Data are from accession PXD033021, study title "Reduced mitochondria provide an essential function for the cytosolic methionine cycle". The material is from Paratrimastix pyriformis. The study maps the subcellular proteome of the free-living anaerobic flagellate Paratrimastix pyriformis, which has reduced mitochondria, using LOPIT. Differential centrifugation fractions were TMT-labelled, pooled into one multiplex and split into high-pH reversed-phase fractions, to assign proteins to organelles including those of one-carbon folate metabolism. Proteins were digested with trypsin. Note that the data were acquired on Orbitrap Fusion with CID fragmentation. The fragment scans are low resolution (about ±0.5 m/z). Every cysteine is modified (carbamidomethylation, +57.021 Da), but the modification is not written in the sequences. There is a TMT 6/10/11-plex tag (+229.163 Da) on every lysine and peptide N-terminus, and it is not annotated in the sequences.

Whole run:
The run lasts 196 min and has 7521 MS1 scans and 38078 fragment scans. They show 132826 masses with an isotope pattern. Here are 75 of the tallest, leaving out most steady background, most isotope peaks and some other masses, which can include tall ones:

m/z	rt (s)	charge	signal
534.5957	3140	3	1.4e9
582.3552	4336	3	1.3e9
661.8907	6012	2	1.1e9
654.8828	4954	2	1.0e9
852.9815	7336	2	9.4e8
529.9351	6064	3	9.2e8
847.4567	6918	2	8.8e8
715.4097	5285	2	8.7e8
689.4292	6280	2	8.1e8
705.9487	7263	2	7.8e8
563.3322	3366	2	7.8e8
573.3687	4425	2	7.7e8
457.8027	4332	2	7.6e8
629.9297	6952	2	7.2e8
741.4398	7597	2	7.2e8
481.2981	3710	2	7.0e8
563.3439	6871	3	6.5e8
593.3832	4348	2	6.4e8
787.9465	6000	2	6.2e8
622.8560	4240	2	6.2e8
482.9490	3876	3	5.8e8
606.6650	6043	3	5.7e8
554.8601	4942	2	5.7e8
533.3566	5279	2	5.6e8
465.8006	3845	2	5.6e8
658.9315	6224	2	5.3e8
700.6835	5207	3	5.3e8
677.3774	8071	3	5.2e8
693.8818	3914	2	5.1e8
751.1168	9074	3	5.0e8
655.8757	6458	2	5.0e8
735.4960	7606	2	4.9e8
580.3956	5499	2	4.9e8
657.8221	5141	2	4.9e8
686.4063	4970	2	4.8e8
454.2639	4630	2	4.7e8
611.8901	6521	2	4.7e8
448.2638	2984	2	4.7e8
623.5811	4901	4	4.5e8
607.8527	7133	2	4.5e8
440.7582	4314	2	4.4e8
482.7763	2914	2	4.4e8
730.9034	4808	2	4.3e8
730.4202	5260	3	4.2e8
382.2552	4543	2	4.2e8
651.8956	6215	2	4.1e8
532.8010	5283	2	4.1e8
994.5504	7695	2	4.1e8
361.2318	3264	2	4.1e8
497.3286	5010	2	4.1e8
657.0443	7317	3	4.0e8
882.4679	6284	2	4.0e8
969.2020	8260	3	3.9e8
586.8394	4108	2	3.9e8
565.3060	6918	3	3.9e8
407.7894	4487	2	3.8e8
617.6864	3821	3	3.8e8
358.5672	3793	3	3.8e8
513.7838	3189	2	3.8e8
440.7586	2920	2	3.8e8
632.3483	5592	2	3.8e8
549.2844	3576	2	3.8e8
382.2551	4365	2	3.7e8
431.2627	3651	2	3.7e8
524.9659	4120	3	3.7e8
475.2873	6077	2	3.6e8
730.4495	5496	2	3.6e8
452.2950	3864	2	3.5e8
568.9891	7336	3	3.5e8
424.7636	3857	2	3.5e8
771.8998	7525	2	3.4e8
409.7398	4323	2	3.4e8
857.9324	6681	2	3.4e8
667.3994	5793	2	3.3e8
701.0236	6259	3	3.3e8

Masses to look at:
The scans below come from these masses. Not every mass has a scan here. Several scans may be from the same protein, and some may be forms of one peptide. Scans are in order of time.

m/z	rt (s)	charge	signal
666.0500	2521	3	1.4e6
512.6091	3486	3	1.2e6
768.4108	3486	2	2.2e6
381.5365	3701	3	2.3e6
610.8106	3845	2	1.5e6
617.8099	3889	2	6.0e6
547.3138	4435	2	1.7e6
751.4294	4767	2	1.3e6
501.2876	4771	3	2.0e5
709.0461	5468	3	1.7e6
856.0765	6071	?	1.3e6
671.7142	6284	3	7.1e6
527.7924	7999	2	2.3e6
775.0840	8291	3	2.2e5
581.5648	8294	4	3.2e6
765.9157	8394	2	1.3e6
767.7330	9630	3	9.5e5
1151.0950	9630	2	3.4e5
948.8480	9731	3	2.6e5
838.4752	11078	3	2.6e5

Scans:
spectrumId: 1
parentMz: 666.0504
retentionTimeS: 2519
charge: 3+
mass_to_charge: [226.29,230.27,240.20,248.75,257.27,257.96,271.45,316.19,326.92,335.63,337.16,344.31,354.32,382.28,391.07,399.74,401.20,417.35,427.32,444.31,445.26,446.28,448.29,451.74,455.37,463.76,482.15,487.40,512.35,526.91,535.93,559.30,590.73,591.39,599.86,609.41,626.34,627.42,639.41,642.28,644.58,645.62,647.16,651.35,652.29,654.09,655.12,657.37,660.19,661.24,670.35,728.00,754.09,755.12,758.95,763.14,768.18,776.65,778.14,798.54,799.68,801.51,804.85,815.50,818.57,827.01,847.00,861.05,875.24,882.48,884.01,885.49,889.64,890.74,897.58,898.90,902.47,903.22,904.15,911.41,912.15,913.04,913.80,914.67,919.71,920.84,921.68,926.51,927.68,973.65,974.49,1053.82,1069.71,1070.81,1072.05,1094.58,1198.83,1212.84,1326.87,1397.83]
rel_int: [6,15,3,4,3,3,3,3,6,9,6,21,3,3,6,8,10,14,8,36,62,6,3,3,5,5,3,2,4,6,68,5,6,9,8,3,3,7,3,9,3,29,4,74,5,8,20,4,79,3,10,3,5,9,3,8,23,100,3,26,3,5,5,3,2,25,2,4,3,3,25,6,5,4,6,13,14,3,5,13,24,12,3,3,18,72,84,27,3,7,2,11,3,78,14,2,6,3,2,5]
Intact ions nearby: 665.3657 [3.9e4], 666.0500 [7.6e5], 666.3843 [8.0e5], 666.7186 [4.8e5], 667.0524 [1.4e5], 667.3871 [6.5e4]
Proposed sequence: NTPQQQPATKPATR - very high, 99%
Protein: Ribosome production factor 1 (PAPYR_6219, A0ABQ8UI52)
Annotated peaks: 316.19 is a1, 344.31 is b1, 401.20 is y5 2+, 417.35 is a2, 427.32 is b2-H2O or y4-NH3, 444.31 is y4, 445.26 is b2, 446.28 is b2 M+1, 487.40 is y7 2+, 535.93 is y8 2+, 599.86 is y9 2+, 655.12 is y10-H2O 2+, 660.19 is precursor-H2O 3+, 670.35 is b4, 728.00 is y11 2+, 768.18 is b10-H2O 2+ or y12-NH3 2+, 776.65 is y12 2+, 798.54 is b5, 799.68 is b5 M+1, 801.51 is y5, 827.01 is y13 2+, 861.05 is b12 2+, 902.47 is y6, 911.41 is b13 2+, 926.51 is b6, 927.68 is b6 M+1, 973.65 is y7, 974.49 is y7 M+1, 1070.81 is y8, 1094.58 is b8, 1198.83 is y9, 1326.87 is y10

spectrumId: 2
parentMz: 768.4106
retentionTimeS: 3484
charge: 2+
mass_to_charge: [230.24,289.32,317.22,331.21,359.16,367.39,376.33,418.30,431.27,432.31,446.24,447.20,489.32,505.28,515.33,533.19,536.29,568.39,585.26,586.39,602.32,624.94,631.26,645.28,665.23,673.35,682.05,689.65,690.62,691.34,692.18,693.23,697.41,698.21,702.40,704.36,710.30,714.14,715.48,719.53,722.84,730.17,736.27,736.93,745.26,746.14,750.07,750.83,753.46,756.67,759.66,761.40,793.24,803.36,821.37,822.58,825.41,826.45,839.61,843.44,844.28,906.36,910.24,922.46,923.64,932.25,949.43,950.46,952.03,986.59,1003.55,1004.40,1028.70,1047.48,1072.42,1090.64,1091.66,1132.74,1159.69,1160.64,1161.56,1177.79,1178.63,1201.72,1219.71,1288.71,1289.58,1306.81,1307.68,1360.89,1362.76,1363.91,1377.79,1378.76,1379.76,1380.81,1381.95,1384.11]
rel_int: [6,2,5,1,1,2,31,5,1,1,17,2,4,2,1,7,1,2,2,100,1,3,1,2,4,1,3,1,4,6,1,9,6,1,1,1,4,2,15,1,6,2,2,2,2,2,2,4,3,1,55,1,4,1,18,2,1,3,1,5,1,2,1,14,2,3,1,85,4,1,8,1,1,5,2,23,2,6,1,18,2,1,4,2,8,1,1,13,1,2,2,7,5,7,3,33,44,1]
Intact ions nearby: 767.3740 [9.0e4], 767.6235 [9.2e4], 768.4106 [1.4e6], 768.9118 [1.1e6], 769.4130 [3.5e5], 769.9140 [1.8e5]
Proposed sequence: SESCQEPLK - very high, 99%
Protein: Ribosome production factor 1 (PAPYR_6219, A0ABQ8UI52)
Annotated peaks: 289.32 is a1, 317.22 is b1, 376.33 is y1, 418.30 is a2, 446.24 is b2, 447.20 is b2 M+1, 489.32 is y2, 505.28 is a3, 533.19 is b3, 568.39 is y3-H2O, 586.39 is y3, 693.23 is b4, 697.41 is y4-H2O, 715.48 is y4, 759.66 is precursor-H2O 2+, 821.37 is b5, 826.45 is y5-NH3, 843.44 is y5, 844.28 is y5 M+1, 922.46 is a6, 950.46 is b6, 1003.55 is y6, 1004.40 is y6 M+1, 1047.48 is b7, 1090.64 is y7, 1091.66 is y7 M+1, 1160.64 is b8, 1161.56 is b8 M+1, 1201.72 is y8-H2O, 1219.71 is y8

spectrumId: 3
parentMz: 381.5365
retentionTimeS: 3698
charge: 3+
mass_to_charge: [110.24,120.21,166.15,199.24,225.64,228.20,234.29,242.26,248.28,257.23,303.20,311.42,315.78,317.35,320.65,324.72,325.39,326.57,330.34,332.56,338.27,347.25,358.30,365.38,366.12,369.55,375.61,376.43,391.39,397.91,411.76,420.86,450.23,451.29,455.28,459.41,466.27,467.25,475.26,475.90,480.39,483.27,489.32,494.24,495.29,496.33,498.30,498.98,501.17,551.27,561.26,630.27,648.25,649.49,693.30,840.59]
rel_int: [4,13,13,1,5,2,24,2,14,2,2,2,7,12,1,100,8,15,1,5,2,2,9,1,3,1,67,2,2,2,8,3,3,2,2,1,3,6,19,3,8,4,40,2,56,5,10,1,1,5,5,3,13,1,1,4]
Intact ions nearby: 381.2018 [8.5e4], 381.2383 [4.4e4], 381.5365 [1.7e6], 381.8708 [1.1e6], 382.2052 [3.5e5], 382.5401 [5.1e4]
Proposed sequence: QHPTFHF - very high, 99%
Protein: Ribosome production factor 1 (PAPYR_6219, A0ABQ8UI52)
Annotated peaks: 110.24 is Imm-H, 120.21 is Imm-F, 166.15 is y1, 225.64 is y3 2+, 248.28 is b2 2+, 303.20 is y2, 315.78 is y5-H2O 2+, 324.72 is y5 2+, 326.57 is b6 3+, 338.27 is b4-H2O 2+, 358.30 is b1, 375.61 is precursor-H2O 3+, 411.76 is b5-H2O 2+, 420.86 is b5 2+, 450.23 is y3, 467.25 is a2, 480.39 is b6-H2O 2+, 489.32 is b6 2+, 495.29 is b2, 496.33 is b2 M+1, 551.27 is y4, 630.27 is y5-H2O, 648.25 is y5, 840.59 is b5

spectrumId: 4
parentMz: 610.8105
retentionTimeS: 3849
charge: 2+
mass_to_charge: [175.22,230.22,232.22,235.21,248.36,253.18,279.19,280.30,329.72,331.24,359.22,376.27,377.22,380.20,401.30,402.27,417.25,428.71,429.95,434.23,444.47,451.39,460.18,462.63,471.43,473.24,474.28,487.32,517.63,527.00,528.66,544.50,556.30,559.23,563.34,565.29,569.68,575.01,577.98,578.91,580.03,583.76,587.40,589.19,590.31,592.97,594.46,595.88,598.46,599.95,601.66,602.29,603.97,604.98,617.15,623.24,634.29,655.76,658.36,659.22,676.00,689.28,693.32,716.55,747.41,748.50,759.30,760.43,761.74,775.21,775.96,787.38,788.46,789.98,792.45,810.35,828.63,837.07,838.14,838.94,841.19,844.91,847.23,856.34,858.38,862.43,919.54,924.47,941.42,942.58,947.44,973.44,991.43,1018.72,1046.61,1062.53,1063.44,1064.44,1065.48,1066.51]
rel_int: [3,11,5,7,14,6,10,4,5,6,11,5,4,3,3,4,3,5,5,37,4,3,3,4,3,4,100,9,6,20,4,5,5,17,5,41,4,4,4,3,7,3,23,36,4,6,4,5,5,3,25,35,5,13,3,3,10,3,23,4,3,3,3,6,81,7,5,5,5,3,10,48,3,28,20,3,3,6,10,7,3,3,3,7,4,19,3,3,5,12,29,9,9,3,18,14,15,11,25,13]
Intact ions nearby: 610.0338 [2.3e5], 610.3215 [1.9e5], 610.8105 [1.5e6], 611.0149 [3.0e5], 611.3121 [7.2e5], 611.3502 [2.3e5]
Proposed sequence: EDIAECVR - very high, 99%
Protein: Nitroreductase family (PAPYR_3425, A0ABQ8URP8)
Annotated peaks: 175.22 is y1, 331.24 is a1, 359.22 is b1, 417.25 is y3-NH3, 434.23 is y3, 474.28 is b2, 559.23 is a3, 563.34 is y4, 587.40 is b3, 602.29 is precursor-H2O 2+, 634.29 is y5, 658.36 is b4, 659.22 is b4 M+1, 747.41 is y6, 748.50 is y6 M+1, 787.38 is b5, 788.46 is b5 M+1, 862.43 is y7, 947.44 is b6, 1046.61 is b7

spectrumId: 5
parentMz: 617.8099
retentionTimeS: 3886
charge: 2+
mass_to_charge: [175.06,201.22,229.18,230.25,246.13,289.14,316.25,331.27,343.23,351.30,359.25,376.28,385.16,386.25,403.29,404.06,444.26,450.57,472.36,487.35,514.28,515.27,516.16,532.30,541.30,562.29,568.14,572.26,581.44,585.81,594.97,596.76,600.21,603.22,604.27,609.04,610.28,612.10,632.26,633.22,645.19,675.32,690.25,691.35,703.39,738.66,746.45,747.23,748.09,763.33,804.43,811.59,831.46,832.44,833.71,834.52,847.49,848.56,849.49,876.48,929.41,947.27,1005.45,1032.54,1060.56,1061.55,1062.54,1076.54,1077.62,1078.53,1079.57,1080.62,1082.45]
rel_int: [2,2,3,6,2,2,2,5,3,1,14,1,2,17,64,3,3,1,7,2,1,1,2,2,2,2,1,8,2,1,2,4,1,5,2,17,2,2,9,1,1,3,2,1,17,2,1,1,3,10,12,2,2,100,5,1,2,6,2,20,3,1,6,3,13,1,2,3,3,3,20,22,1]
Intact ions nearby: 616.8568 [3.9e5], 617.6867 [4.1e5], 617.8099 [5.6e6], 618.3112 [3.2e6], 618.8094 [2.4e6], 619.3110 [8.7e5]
Proposed sequence: ELCAEPMR - very high, 99%
Protein: Ribosome production factor 1 (PAPYR_6219, A0ABQ8UI52)
Annotated peaks: 331.27 is a1, 359.25 is b1, 385.16 is y3-H2O, 386.25 is y3-NH3, 403.29 is y3, 444.26 is a2, 472.36 is b2, 532.30 is y4, 603.22 is y5, 609.04 is precursor-H2O 2+, 632.26 is b3, 633.22 is b3 M+1, 703.39 is b4, 763.33 is y6, 804.43 is a5, 832.44 is b5, 876.48 is y7, 929.41 is b6, 1032.54 is a7, 1060.56 is b7, 1061.55 is b7 M+1

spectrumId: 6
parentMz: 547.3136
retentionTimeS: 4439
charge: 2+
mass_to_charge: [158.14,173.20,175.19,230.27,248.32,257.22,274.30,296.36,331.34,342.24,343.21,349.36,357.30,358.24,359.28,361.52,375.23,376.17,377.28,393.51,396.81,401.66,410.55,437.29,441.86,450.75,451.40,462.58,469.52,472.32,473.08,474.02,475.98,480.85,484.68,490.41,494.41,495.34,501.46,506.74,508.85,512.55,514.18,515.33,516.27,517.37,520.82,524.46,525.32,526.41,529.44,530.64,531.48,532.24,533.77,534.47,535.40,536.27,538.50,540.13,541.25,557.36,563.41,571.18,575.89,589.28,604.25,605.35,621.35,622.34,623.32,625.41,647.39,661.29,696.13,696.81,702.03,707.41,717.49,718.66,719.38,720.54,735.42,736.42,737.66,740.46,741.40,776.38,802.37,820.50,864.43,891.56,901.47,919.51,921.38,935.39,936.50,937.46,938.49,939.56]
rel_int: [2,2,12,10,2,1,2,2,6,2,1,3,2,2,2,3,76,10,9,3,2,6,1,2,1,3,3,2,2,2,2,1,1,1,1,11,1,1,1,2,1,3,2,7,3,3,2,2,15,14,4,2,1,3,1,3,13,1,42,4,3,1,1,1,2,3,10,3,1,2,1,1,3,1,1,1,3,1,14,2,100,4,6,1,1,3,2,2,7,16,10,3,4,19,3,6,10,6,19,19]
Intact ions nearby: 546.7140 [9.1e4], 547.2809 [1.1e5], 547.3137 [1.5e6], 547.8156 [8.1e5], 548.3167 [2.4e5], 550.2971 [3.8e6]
Proposed sequence: FINDTVR - very high, 99%
Protein: Trehalose synthase/amylase TreS (PAPYR_7792, A0ABQ8UC65)
Annotated peaks: 175.19 is y1, 274.30 is y2, 349.36 is a1, 375.23 is y3, 376.17 is y3 M+1, 377.28 is b1, 490.41 is b2 or y4, 538.50 is precursor-H2O 2+, 604.25 is y5 or b3, 717.49 is y6, 718.66 is y6 M+1, 719.38 is b4, 720.54 is b4 M+1, 802.37 is b5-H2O, 820.50 is b5, 891.56 is a6, 901.47 is b6-H2O, 919.51 is b6

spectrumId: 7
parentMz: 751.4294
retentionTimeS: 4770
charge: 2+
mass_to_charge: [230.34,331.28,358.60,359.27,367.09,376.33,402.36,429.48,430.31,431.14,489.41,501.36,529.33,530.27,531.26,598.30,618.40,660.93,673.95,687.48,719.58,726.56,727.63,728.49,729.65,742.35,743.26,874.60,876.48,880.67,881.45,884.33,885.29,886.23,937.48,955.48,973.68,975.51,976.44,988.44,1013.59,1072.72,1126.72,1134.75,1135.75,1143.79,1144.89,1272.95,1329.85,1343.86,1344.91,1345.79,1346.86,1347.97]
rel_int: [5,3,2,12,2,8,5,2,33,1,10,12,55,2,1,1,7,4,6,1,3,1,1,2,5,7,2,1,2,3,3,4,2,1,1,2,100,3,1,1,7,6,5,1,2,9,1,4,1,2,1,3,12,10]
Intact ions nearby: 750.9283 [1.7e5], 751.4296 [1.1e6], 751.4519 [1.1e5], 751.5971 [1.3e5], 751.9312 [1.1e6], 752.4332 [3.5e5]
Proposed sequence: EAVPEEELK - very high, 99%
Protein: Trehalose synthase/amylase TreS (PAPYR_7792, A0ABQ8UC65)
Annotated peaks: 331.28 is a1, 359.27 is b1, 376.33 is y1, 402.36 is a2, 430.31 is b2, 431.14 is b2 M+1, 489.41 is y2, 501.36 is a3, 529.33 is b3, 530.27 is b3 M+1, 618.40 is y3, 729.65 is y4-H2O, 742.35 is precursor-H2O 2+, 884.33 is b6, 885.29 is b6 M+1, 973.68 is y6, 1013.59 is b7, 1072.72 is y7, 1143.79 is y8, 1144.89 is y8 M+1

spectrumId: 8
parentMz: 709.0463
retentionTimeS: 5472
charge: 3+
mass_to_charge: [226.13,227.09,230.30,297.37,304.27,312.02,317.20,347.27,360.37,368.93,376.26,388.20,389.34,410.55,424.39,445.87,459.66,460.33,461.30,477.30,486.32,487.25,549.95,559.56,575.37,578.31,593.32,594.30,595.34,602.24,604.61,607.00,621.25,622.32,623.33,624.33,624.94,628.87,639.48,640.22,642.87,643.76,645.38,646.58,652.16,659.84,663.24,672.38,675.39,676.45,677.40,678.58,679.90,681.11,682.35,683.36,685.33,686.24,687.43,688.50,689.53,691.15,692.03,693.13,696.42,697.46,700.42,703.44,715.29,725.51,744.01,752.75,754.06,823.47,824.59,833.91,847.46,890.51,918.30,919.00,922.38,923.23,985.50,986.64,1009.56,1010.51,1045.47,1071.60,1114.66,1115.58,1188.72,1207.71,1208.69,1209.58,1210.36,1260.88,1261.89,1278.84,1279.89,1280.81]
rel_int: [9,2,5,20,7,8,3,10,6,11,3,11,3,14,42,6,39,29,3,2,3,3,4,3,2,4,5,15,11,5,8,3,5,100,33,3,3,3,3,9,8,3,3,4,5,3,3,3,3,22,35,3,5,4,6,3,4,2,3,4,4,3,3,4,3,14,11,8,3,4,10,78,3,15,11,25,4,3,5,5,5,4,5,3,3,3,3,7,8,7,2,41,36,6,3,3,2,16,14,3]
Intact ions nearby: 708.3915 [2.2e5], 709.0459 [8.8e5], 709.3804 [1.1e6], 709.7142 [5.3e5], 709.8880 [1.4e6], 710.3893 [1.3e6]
Proposed sequence: SAPHPQAPTSVFTDIATR - very high, 99%
Protein: Ribosome production factor 1 (PAPYR_6219, A0ABQ8UI52)
Annotated peaks: 317.20 is b1, 347.27 is y3, 388.20 is b2, 389.34 is b2 M+1, 424.39 is b6 2+, 459.66 is b7 2+, 460.33 is y4, 461.30 is y4 M+1, 575.37 is y5, 622.32 is b4, 623.33 is b4 M+1, 640.22 is y12 2+, 642.87 is b11-H2O 2+, 676.45 is y6, 703.44 is precursor-H2O 3+, 725.51 is b12 2+, 752.75 is y14 2+, 823.47 is y7, 833.91 is b14 2+, 847.46 is b6, 1009.56 is y9, 1207.71 is y11, 1208.69 is y11 M+1, 1278.84 is y12, 1279.89 is y12 M+1

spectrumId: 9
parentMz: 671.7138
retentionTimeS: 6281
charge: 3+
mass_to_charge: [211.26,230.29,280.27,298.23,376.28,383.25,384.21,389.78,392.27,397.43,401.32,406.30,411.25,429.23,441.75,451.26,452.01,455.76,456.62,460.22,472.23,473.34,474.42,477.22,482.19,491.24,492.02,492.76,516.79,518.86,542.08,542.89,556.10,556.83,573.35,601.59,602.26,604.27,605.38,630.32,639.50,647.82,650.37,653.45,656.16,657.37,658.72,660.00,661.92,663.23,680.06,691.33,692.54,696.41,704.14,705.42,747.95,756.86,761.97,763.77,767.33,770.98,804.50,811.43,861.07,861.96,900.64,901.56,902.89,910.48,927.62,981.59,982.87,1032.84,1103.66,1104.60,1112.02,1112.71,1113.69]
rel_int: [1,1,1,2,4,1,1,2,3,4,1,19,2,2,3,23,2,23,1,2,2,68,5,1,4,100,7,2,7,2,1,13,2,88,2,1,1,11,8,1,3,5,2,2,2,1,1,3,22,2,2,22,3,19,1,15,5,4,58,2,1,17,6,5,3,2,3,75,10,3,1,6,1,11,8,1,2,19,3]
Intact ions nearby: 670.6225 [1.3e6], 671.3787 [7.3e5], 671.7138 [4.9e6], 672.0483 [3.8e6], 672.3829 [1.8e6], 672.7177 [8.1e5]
Proposed sequence: TEITHVAMPISMPK - very high, 99%
Protein: Ribosome production factor 1 (PAPYR_6219, A0ABQ8UI52)
Annotated peaks: 376.28 is y1, 406.30 is b5 2+, 451.26 is y6 2+, 455.76 is b6 2+, 473.34 is y2, 474.42 is y2 M+1, 491.24 is b7 2+, 516.79 is y7 2+, 556.83 is b8 2+, 604.27 is y3, 691.33 is y4, 696.41 is b11-H2O 2+, 705.42 is b11 2+, 761.97 is b12-H2O 2+, 770.98 is b12 2+, 804.50 is y5, 811.43 is b5, 901.56 is y6, 910.48 is b6, 981.59 is b7, 1103.66 is y8, 1104.60 is y8 M+1, 1112.71 is b8, 1113.69 is b8 M+1

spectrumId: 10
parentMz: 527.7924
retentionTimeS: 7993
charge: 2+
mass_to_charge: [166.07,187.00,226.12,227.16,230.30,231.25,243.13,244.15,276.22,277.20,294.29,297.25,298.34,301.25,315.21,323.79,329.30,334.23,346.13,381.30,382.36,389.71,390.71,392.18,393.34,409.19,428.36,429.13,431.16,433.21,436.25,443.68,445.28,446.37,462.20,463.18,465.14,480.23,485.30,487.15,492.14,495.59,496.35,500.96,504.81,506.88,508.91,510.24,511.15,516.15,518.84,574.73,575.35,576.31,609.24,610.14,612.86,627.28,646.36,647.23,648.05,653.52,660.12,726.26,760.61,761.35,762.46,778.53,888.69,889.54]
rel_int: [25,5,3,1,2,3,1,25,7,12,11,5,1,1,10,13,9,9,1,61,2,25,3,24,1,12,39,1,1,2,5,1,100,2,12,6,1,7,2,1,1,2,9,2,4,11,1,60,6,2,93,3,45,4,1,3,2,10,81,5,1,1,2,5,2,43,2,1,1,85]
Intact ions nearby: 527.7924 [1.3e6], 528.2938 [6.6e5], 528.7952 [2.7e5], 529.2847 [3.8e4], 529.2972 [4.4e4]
Proposed sequence: VVFADQF - very high, 99%
Protein: Nitroreductase family (PAPYR_3425, A0ABQ8URP8)
Annotated peaks: 166.07 is y1, 276.22 is y2-H2O, 277.20 is y2-NH3, 294.29 is y2, 329.30 is b1, 392.18 is y3-NH3, 393.34 is y3-NH3 M+1, 409.19 is y3, 428.36 is b2, 462.20 is y4-H2O, 480.23 is y4, 518.84 is precursor-H2O 2+, 575.35 is b3, 576.31 is b3 M+1, 627.28 is y5, 646.36 is b4, 647.23 is b4 M+1, 726.26 is y6, 761.35 is b5, 762.46 is b5 M+1, 889.54 is b6

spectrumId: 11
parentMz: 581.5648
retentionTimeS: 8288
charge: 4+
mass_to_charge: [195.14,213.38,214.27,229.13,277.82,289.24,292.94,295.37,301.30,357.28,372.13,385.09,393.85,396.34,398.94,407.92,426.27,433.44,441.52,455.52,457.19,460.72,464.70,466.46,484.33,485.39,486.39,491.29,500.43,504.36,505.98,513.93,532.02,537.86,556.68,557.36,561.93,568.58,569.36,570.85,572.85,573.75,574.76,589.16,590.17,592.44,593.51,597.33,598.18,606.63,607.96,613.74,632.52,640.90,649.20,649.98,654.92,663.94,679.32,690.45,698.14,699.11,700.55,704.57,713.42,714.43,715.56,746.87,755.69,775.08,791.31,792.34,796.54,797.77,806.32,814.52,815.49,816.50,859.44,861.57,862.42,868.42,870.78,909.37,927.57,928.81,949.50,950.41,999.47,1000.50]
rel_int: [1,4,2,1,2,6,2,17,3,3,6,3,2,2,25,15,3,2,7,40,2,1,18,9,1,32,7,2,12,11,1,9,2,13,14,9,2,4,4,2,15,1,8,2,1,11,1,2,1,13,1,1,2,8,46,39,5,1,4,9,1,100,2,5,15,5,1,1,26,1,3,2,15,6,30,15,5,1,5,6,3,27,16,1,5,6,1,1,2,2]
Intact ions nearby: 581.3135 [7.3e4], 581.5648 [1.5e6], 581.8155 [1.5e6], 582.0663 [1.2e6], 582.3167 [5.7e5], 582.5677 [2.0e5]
Proposed sequence: AALVETLVNAIAHSDYHGGR - very high, 99%
Protein: Ribosome production factor 1 (PAPYR_6219, A0ABQ8UI52)
Annotated peaks: 289.24 is y3, 295.37 is y5 2+, 301.30 is b1, 372.13 is b2, 396.34 is y7 2+, 407.92 is b6 2+, 426.27 is y4, 464.70 is y8 2+ or b7 2+, 466.46 is y13 3+, 485.39 is b3, 486.39 is b3 M+1, 500.43 is y9 2+, 513.93 is b8 2+, 537.86 is y15 3+, 556.68 is y10 2+, 592.44 is y11 2+, 606.63 is b10 2+, 649.20 is y12 2+, 699.11 is y13 2+, 713.42 is b5, 714.43 is b5 M+1, 755.69 is y14 2+, 791.31 is y7, 792.34 is y7 M+1, 796.54 is b6-H2O, 806.32 is y15 2+, 814.52 is b6, 815.49 is b6 M+1, 868.42 is b15 2+, 870.78 is y16 2+, 927.57 is b7, 999.47 is y9, 1000.50 is y9 M+1

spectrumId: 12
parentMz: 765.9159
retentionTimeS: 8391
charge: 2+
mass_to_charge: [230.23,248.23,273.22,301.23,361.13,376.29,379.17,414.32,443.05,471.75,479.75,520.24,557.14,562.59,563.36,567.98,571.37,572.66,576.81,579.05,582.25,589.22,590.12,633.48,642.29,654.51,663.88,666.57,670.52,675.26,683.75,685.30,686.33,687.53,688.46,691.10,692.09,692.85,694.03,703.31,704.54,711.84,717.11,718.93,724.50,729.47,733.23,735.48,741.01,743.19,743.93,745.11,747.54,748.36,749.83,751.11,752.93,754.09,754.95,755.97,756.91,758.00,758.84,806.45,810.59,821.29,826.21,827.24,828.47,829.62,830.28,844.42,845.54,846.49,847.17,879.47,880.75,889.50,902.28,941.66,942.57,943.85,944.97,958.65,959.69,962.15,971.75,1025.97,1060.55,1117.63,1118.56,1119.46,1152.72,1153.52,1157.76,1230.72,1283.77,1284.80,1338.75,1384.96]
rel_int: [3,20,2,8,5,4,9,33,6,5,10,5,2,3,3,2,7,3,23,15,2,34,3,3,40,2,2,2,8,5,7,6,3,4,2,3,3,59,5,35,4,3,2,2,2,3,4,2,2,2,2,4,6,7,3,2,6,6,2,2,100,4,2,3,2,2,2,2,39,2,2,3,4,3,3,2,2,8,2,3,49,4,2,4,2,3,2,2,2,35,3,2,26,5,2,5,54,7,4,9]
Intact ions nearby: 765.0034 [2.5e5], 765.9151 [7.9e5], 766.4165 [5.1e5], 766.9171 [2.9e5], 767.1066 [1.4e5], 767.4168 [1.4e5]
Proposed sequence: ALPMSVNPIMTQ - very high, 99%
Protein: Ribosome production factor 1 (PAPYR_6219, A0ABQ8UI52)
Annotated peaks: 230.23 is y2-H2O, 248.23 is y2, 273.22 is a1, 301.23 is b1, 361.13 is y3-H2O, 379.17 is y3, 414.32 is b2, 571.37 is y5-H2O, 589.22 is y5, 590.12 is y5 M+1, 642.29 is b4, 685.30 is y6-H2O, 703.31 is y6, 729.47 is b5, 756.91 is precursor-H2O 2+, 810.59 is b6-H2O, 828.47 is b6, 829.62 is b6 M+1, 889.50 is y8, 942.57 is b7, 1117.63 is y10, 1118.56 is y10 M+1, 1152.72 is b9, 1153.52 is b9 M+1, 1230.72 is y11, 1283.77 is b10, 1284.80 is b10 M+1, 1384.96 is b11

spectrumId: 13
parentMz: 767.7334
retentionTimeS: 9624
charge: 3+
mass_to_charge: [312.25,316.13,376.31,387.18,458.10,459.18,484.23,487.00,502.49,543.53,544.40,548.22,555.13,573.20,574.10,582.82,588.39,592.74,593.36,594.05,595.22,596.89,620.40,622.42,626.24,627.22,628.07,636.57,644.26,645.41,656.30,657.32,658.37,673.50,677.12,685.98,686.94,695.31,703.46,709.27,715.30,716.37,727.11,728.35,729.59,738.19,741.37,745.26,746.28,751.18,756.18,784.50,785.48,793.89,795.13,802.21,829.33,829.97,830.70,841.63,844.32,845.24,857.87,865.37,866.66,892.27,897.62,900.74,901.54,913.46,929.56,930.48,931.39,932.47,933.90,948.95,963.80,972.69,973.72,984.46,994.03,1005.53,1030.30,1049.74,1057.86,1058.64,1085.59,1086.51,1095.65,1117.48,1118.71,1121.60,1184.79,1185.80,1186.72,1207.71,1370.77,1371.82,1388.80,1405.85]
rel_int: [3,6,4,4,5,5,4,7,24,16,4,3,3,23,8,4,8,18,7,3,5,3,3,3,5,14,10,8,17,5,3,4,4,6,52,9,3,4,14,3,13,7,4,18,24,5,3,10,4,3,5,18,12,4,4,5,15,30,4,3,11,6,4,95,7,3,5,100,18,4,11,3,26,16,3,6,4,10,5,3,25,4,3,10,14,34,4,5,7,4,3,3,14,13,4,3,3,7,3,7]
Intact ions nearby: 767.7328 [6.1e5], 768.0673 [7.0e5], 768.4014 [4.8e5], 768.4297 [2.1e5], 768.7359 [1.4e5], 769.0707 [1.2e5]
Proposed sequence: LQGEAPFLVSVSEAAAGEEPA - high, 90%
Protein: Ribosome production factor 1 (PAPYR_6219, A0ABQ8UI52)
Annotated peaks: 316.13 is y3, 484.23 is y5-H2O, 543.53 is b8 2+, 573.20 is y6, 574.10 is y6 M+1, 626.24 is y7-H2O, 627.22 is y7-NH3 or b10-H2O 2+, 644.26 is y7, 645.41 is y7 M+1, 657.32 is b4, 677.12 is b11-H2O 2+, 685.98 is b11 2+, 715.30 is y8, 716.37 is y8 M+1, 728.35 is b5, 729.59 is b12 2+, 793.89 is b13 2+, 829.33 is b14 2+, 844.32 is y9, 845.24 is y9 M+1, 865.37 is b15 2+, 900.74 is b16 2+, 931.39 is y10, 932.47 is y10 M+1, 1057.86 is b19 2+, 1085.59 is b8, 1117.48 is y12, 1184.79 is b9, 1185.80 is b9 M+1, 1370.77 is b11

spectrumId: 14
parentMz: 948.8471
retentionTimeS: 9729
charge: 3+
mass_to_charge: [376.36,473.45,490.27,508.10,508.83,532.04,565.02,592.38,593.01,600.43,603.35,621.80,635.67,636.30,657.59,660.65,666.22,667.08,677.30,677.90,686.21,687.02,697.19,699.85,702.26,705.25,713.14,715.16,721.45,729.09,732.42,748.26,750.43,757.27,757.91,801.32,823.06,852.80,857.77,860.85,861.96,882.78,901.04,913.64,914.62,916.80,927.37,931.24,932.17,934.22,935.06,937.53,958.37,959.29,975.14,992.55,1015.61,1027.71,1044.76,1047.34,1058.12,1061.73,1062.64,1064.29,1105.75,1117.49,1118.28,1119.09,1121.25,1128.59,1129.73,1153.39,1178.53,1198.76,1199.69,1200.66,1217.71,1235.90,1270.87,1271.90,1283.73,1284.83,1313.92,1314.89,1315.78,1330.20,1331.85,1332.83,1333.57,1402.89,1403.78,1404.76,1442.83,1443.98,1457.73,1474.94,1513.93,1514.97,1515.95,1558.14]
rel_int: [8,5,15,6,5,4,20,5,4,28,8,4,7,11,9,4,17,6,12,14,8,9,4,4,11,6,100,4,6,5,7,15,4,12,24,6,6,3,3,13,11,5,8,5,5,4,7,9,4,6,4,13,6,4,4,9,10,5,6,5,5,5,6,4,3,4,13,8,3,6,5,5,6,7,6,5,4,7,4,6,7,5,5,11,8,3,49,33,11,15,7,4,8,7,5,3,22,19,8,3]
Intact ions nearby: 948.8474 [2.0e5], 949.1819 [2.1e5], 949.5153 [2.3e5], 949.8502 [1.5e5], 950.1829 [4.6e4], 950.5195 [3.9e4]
Proposed sequence: GLSTCPIGLAATAAPEIMEELNK - very high, 99%
Protein: Nitroreductase family (PAPYR_3425, A0ABQ8URP8)
Annotated peaks: 376.36 is y1, 490.27 is y2, 565.02 is b9 2+, 600.43 is b10 2+, 603.35 is y3, 636.30 is b11 2+, 702.26 is y10 2+, 713.14 is b13-H2O 2+, 732.42 is y4, 757.91 is b14 2+, 992.55 is y6, 1015.61 is b8, 1105.75 is y7, 1128.59 is b9, 1129.73 is b9 M+1, 1314.89 is y9-NH3, 1315.78 is y9-NH3 M+1, 1331.85 is y9, 1332.83 is y9 M+1, 1402.89 is y10, 1403.78 is y10 M+1, 1442.83 is b13, 1443.98 is b13 M+1, 1513.93 is b14, 1514.97 is b14 M+1

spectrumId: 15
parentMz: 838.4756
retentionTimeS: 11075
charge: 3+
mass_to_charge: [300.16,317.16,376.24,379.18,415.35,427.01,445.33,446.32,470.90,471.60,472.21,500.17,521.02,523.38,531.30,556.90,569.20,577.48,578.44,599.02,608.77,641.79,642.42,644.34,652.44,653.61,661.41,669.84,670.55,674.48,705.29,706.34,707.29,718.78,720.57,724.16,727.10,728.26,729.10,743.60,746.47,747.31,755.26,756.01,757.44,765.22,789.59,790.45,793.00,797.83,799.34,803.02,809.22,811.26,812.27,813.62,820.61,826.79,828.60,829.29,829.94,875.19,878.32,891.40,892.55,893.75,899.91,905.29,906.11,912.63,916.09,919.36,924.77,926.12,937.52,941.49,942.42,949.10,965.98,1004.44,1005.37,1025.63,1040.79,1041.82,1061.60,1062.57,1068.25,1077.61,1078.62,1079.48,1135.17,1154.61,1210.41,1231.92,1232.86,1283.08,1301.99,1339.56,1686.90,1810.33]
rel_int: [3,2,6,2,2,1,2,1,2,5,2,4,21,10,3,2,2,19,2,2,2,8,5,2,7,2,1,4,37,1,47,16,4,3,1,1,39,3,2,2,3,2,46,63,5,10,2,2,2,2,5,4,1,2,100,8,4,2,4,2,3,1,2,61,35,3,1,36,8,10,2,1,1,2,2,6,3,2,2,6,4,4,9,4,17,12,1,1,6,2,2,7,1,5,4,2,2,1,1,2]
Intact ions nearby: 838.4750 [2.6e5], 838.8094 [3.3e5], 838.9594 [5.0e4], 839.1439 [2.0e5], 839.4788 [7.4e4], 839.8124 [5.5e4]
Proposed sequence: AASANLALVLEGLGLWPYQAAR - very high, 99%
Protein: Ribosome production factor 1 (PAPYR_6219, A0ABQ8UI52)
Annotated peaks: 300.16 is y3-NH3, 521.02 is b9 2+, 531.30 is y9 2+, 577.48 is b10 2+, 641.79 is b11 2+, 670.55 is b12 2+, 705.29 is y6, 706.34 is y6 M+1, 727.10 is b13 2+, 746.47 is b14-H2O 2+, 755.26 is b14 2+, 757.44 is b6, 803.02 is b15-H2O 2+, 812.27 is b15 2+, 891.40 is y7, 892.55 is y7 M+1, 905.29 is b16 2+, 941.49 is b8, 942.42 is b8 M+1, 1004.44 is y8, 1005.37 is y8 M+1, 1040.79 is b9, 1041.82 is b9 M+1, 1061.60 is y9, 1062.57 is y9 M+1

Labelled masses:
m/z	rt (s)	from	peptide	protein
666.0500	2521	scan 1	NTPQQQPATKPATR	Ribosome production factor 1 (A0ABQ8UI52)
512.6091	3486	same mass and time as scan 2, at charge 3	SESCQEPLK	Ribosome production factor 1 (A0ABQ8UI52)
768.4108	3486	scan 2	SESCQEPLK	Ribosome production factor 1 (A0ABQ8UI52)
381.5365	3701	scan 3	QHPTFHF	Ribosome production factor 1 (A0ABQ8UI52)
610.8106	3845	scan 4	EDIAECVR	Nitroreductase family (A0ABQ8URP8)
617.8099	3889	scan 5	ELCAEPMR	Ribosome production factor 1 (A0ABQ8UI52)
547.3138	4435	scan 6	FINDTVR	Trehalose synthase/amylase TreS (A0ABQ8UC65)
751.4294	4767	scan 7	EAVPEEELK	Trehalose synthase/amylase TreS (A0ABQ8UC65)
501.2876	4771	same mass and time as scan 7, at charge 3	EAVPEEELK	Trehalose synthase/amylase TreS (A0ABQ8UC65)
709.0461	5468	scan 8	SAPHPQAPTSVFTDIATR	Ribosome production factor 1 (A0ABQ8UI52)
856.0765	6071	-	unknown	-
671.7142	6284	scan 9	TEITHVAMPISMPK	Ribosome production factor 1 (A0ABQ8UI52)
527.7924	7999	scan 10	VVFADQF	Nitroreductase family (A0ABQ8URP8)
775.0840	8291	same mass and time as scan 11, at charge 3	AALVETLVNAIAHSDYHGGR	Ribosome production factor 1 (A0ABQ8UI52)
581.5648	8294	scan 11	AALVETLVNAIAHSDYHGGR	Ribosome production factor 1 (A0ABQ8UI52)
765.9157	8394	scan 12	ALPMSVNPIMTQ	Ribosome production factor 1 (A0ABQ8UI52)
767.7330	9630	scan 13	LQGEAPFLVSVSEAAAGEEPA	Ribosome production factor 1 (A0ABQ8UI52)
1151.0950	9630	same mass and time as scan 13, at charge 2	LQGEAPFLVSVSEAAAGEEPA	Ribosome production factor 1 (A0ABQ8UI52)
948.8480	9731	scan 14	GLSTCPIGLAATAAPEIMEELNK	Nitroreductase family (A0ABQ8URP8)
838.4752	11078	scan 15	AASANLALVLEGLGLWPYQAAR	Ribosome production factor 1 (A0ABQ8UI52)

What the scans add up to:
- Scans 1, 2, 3, 5, 8, 9, 11, 12, 13 and 15: 10 peptides of Ribosome production factor 1 (PAPYR_6219, A0ABQ8UI52). These scans cover residues 1149-1170, 1216-1224, 1233-1252, 1287-1298, 1330-1343, 1360-1377, 1400-1407, 1410-1423, 1447-1467 and 1482-1488 of its 1488 residues.
- Scans 4, 10 and 14: 3 peptides of Nitroreductase family (PAPYR_3425, A0ABQ8URP8). These scans cover residues 40-47, 148-170 and 219-225 of its 225 residues.
- Scans 6 and 7: 2 peptides of Trehalose synthase/amylase TreS (PAPYR_7792, A0ABQ8UC65). These scans cover residues 1192-1200 and 1311-1317 of its 1330 residues.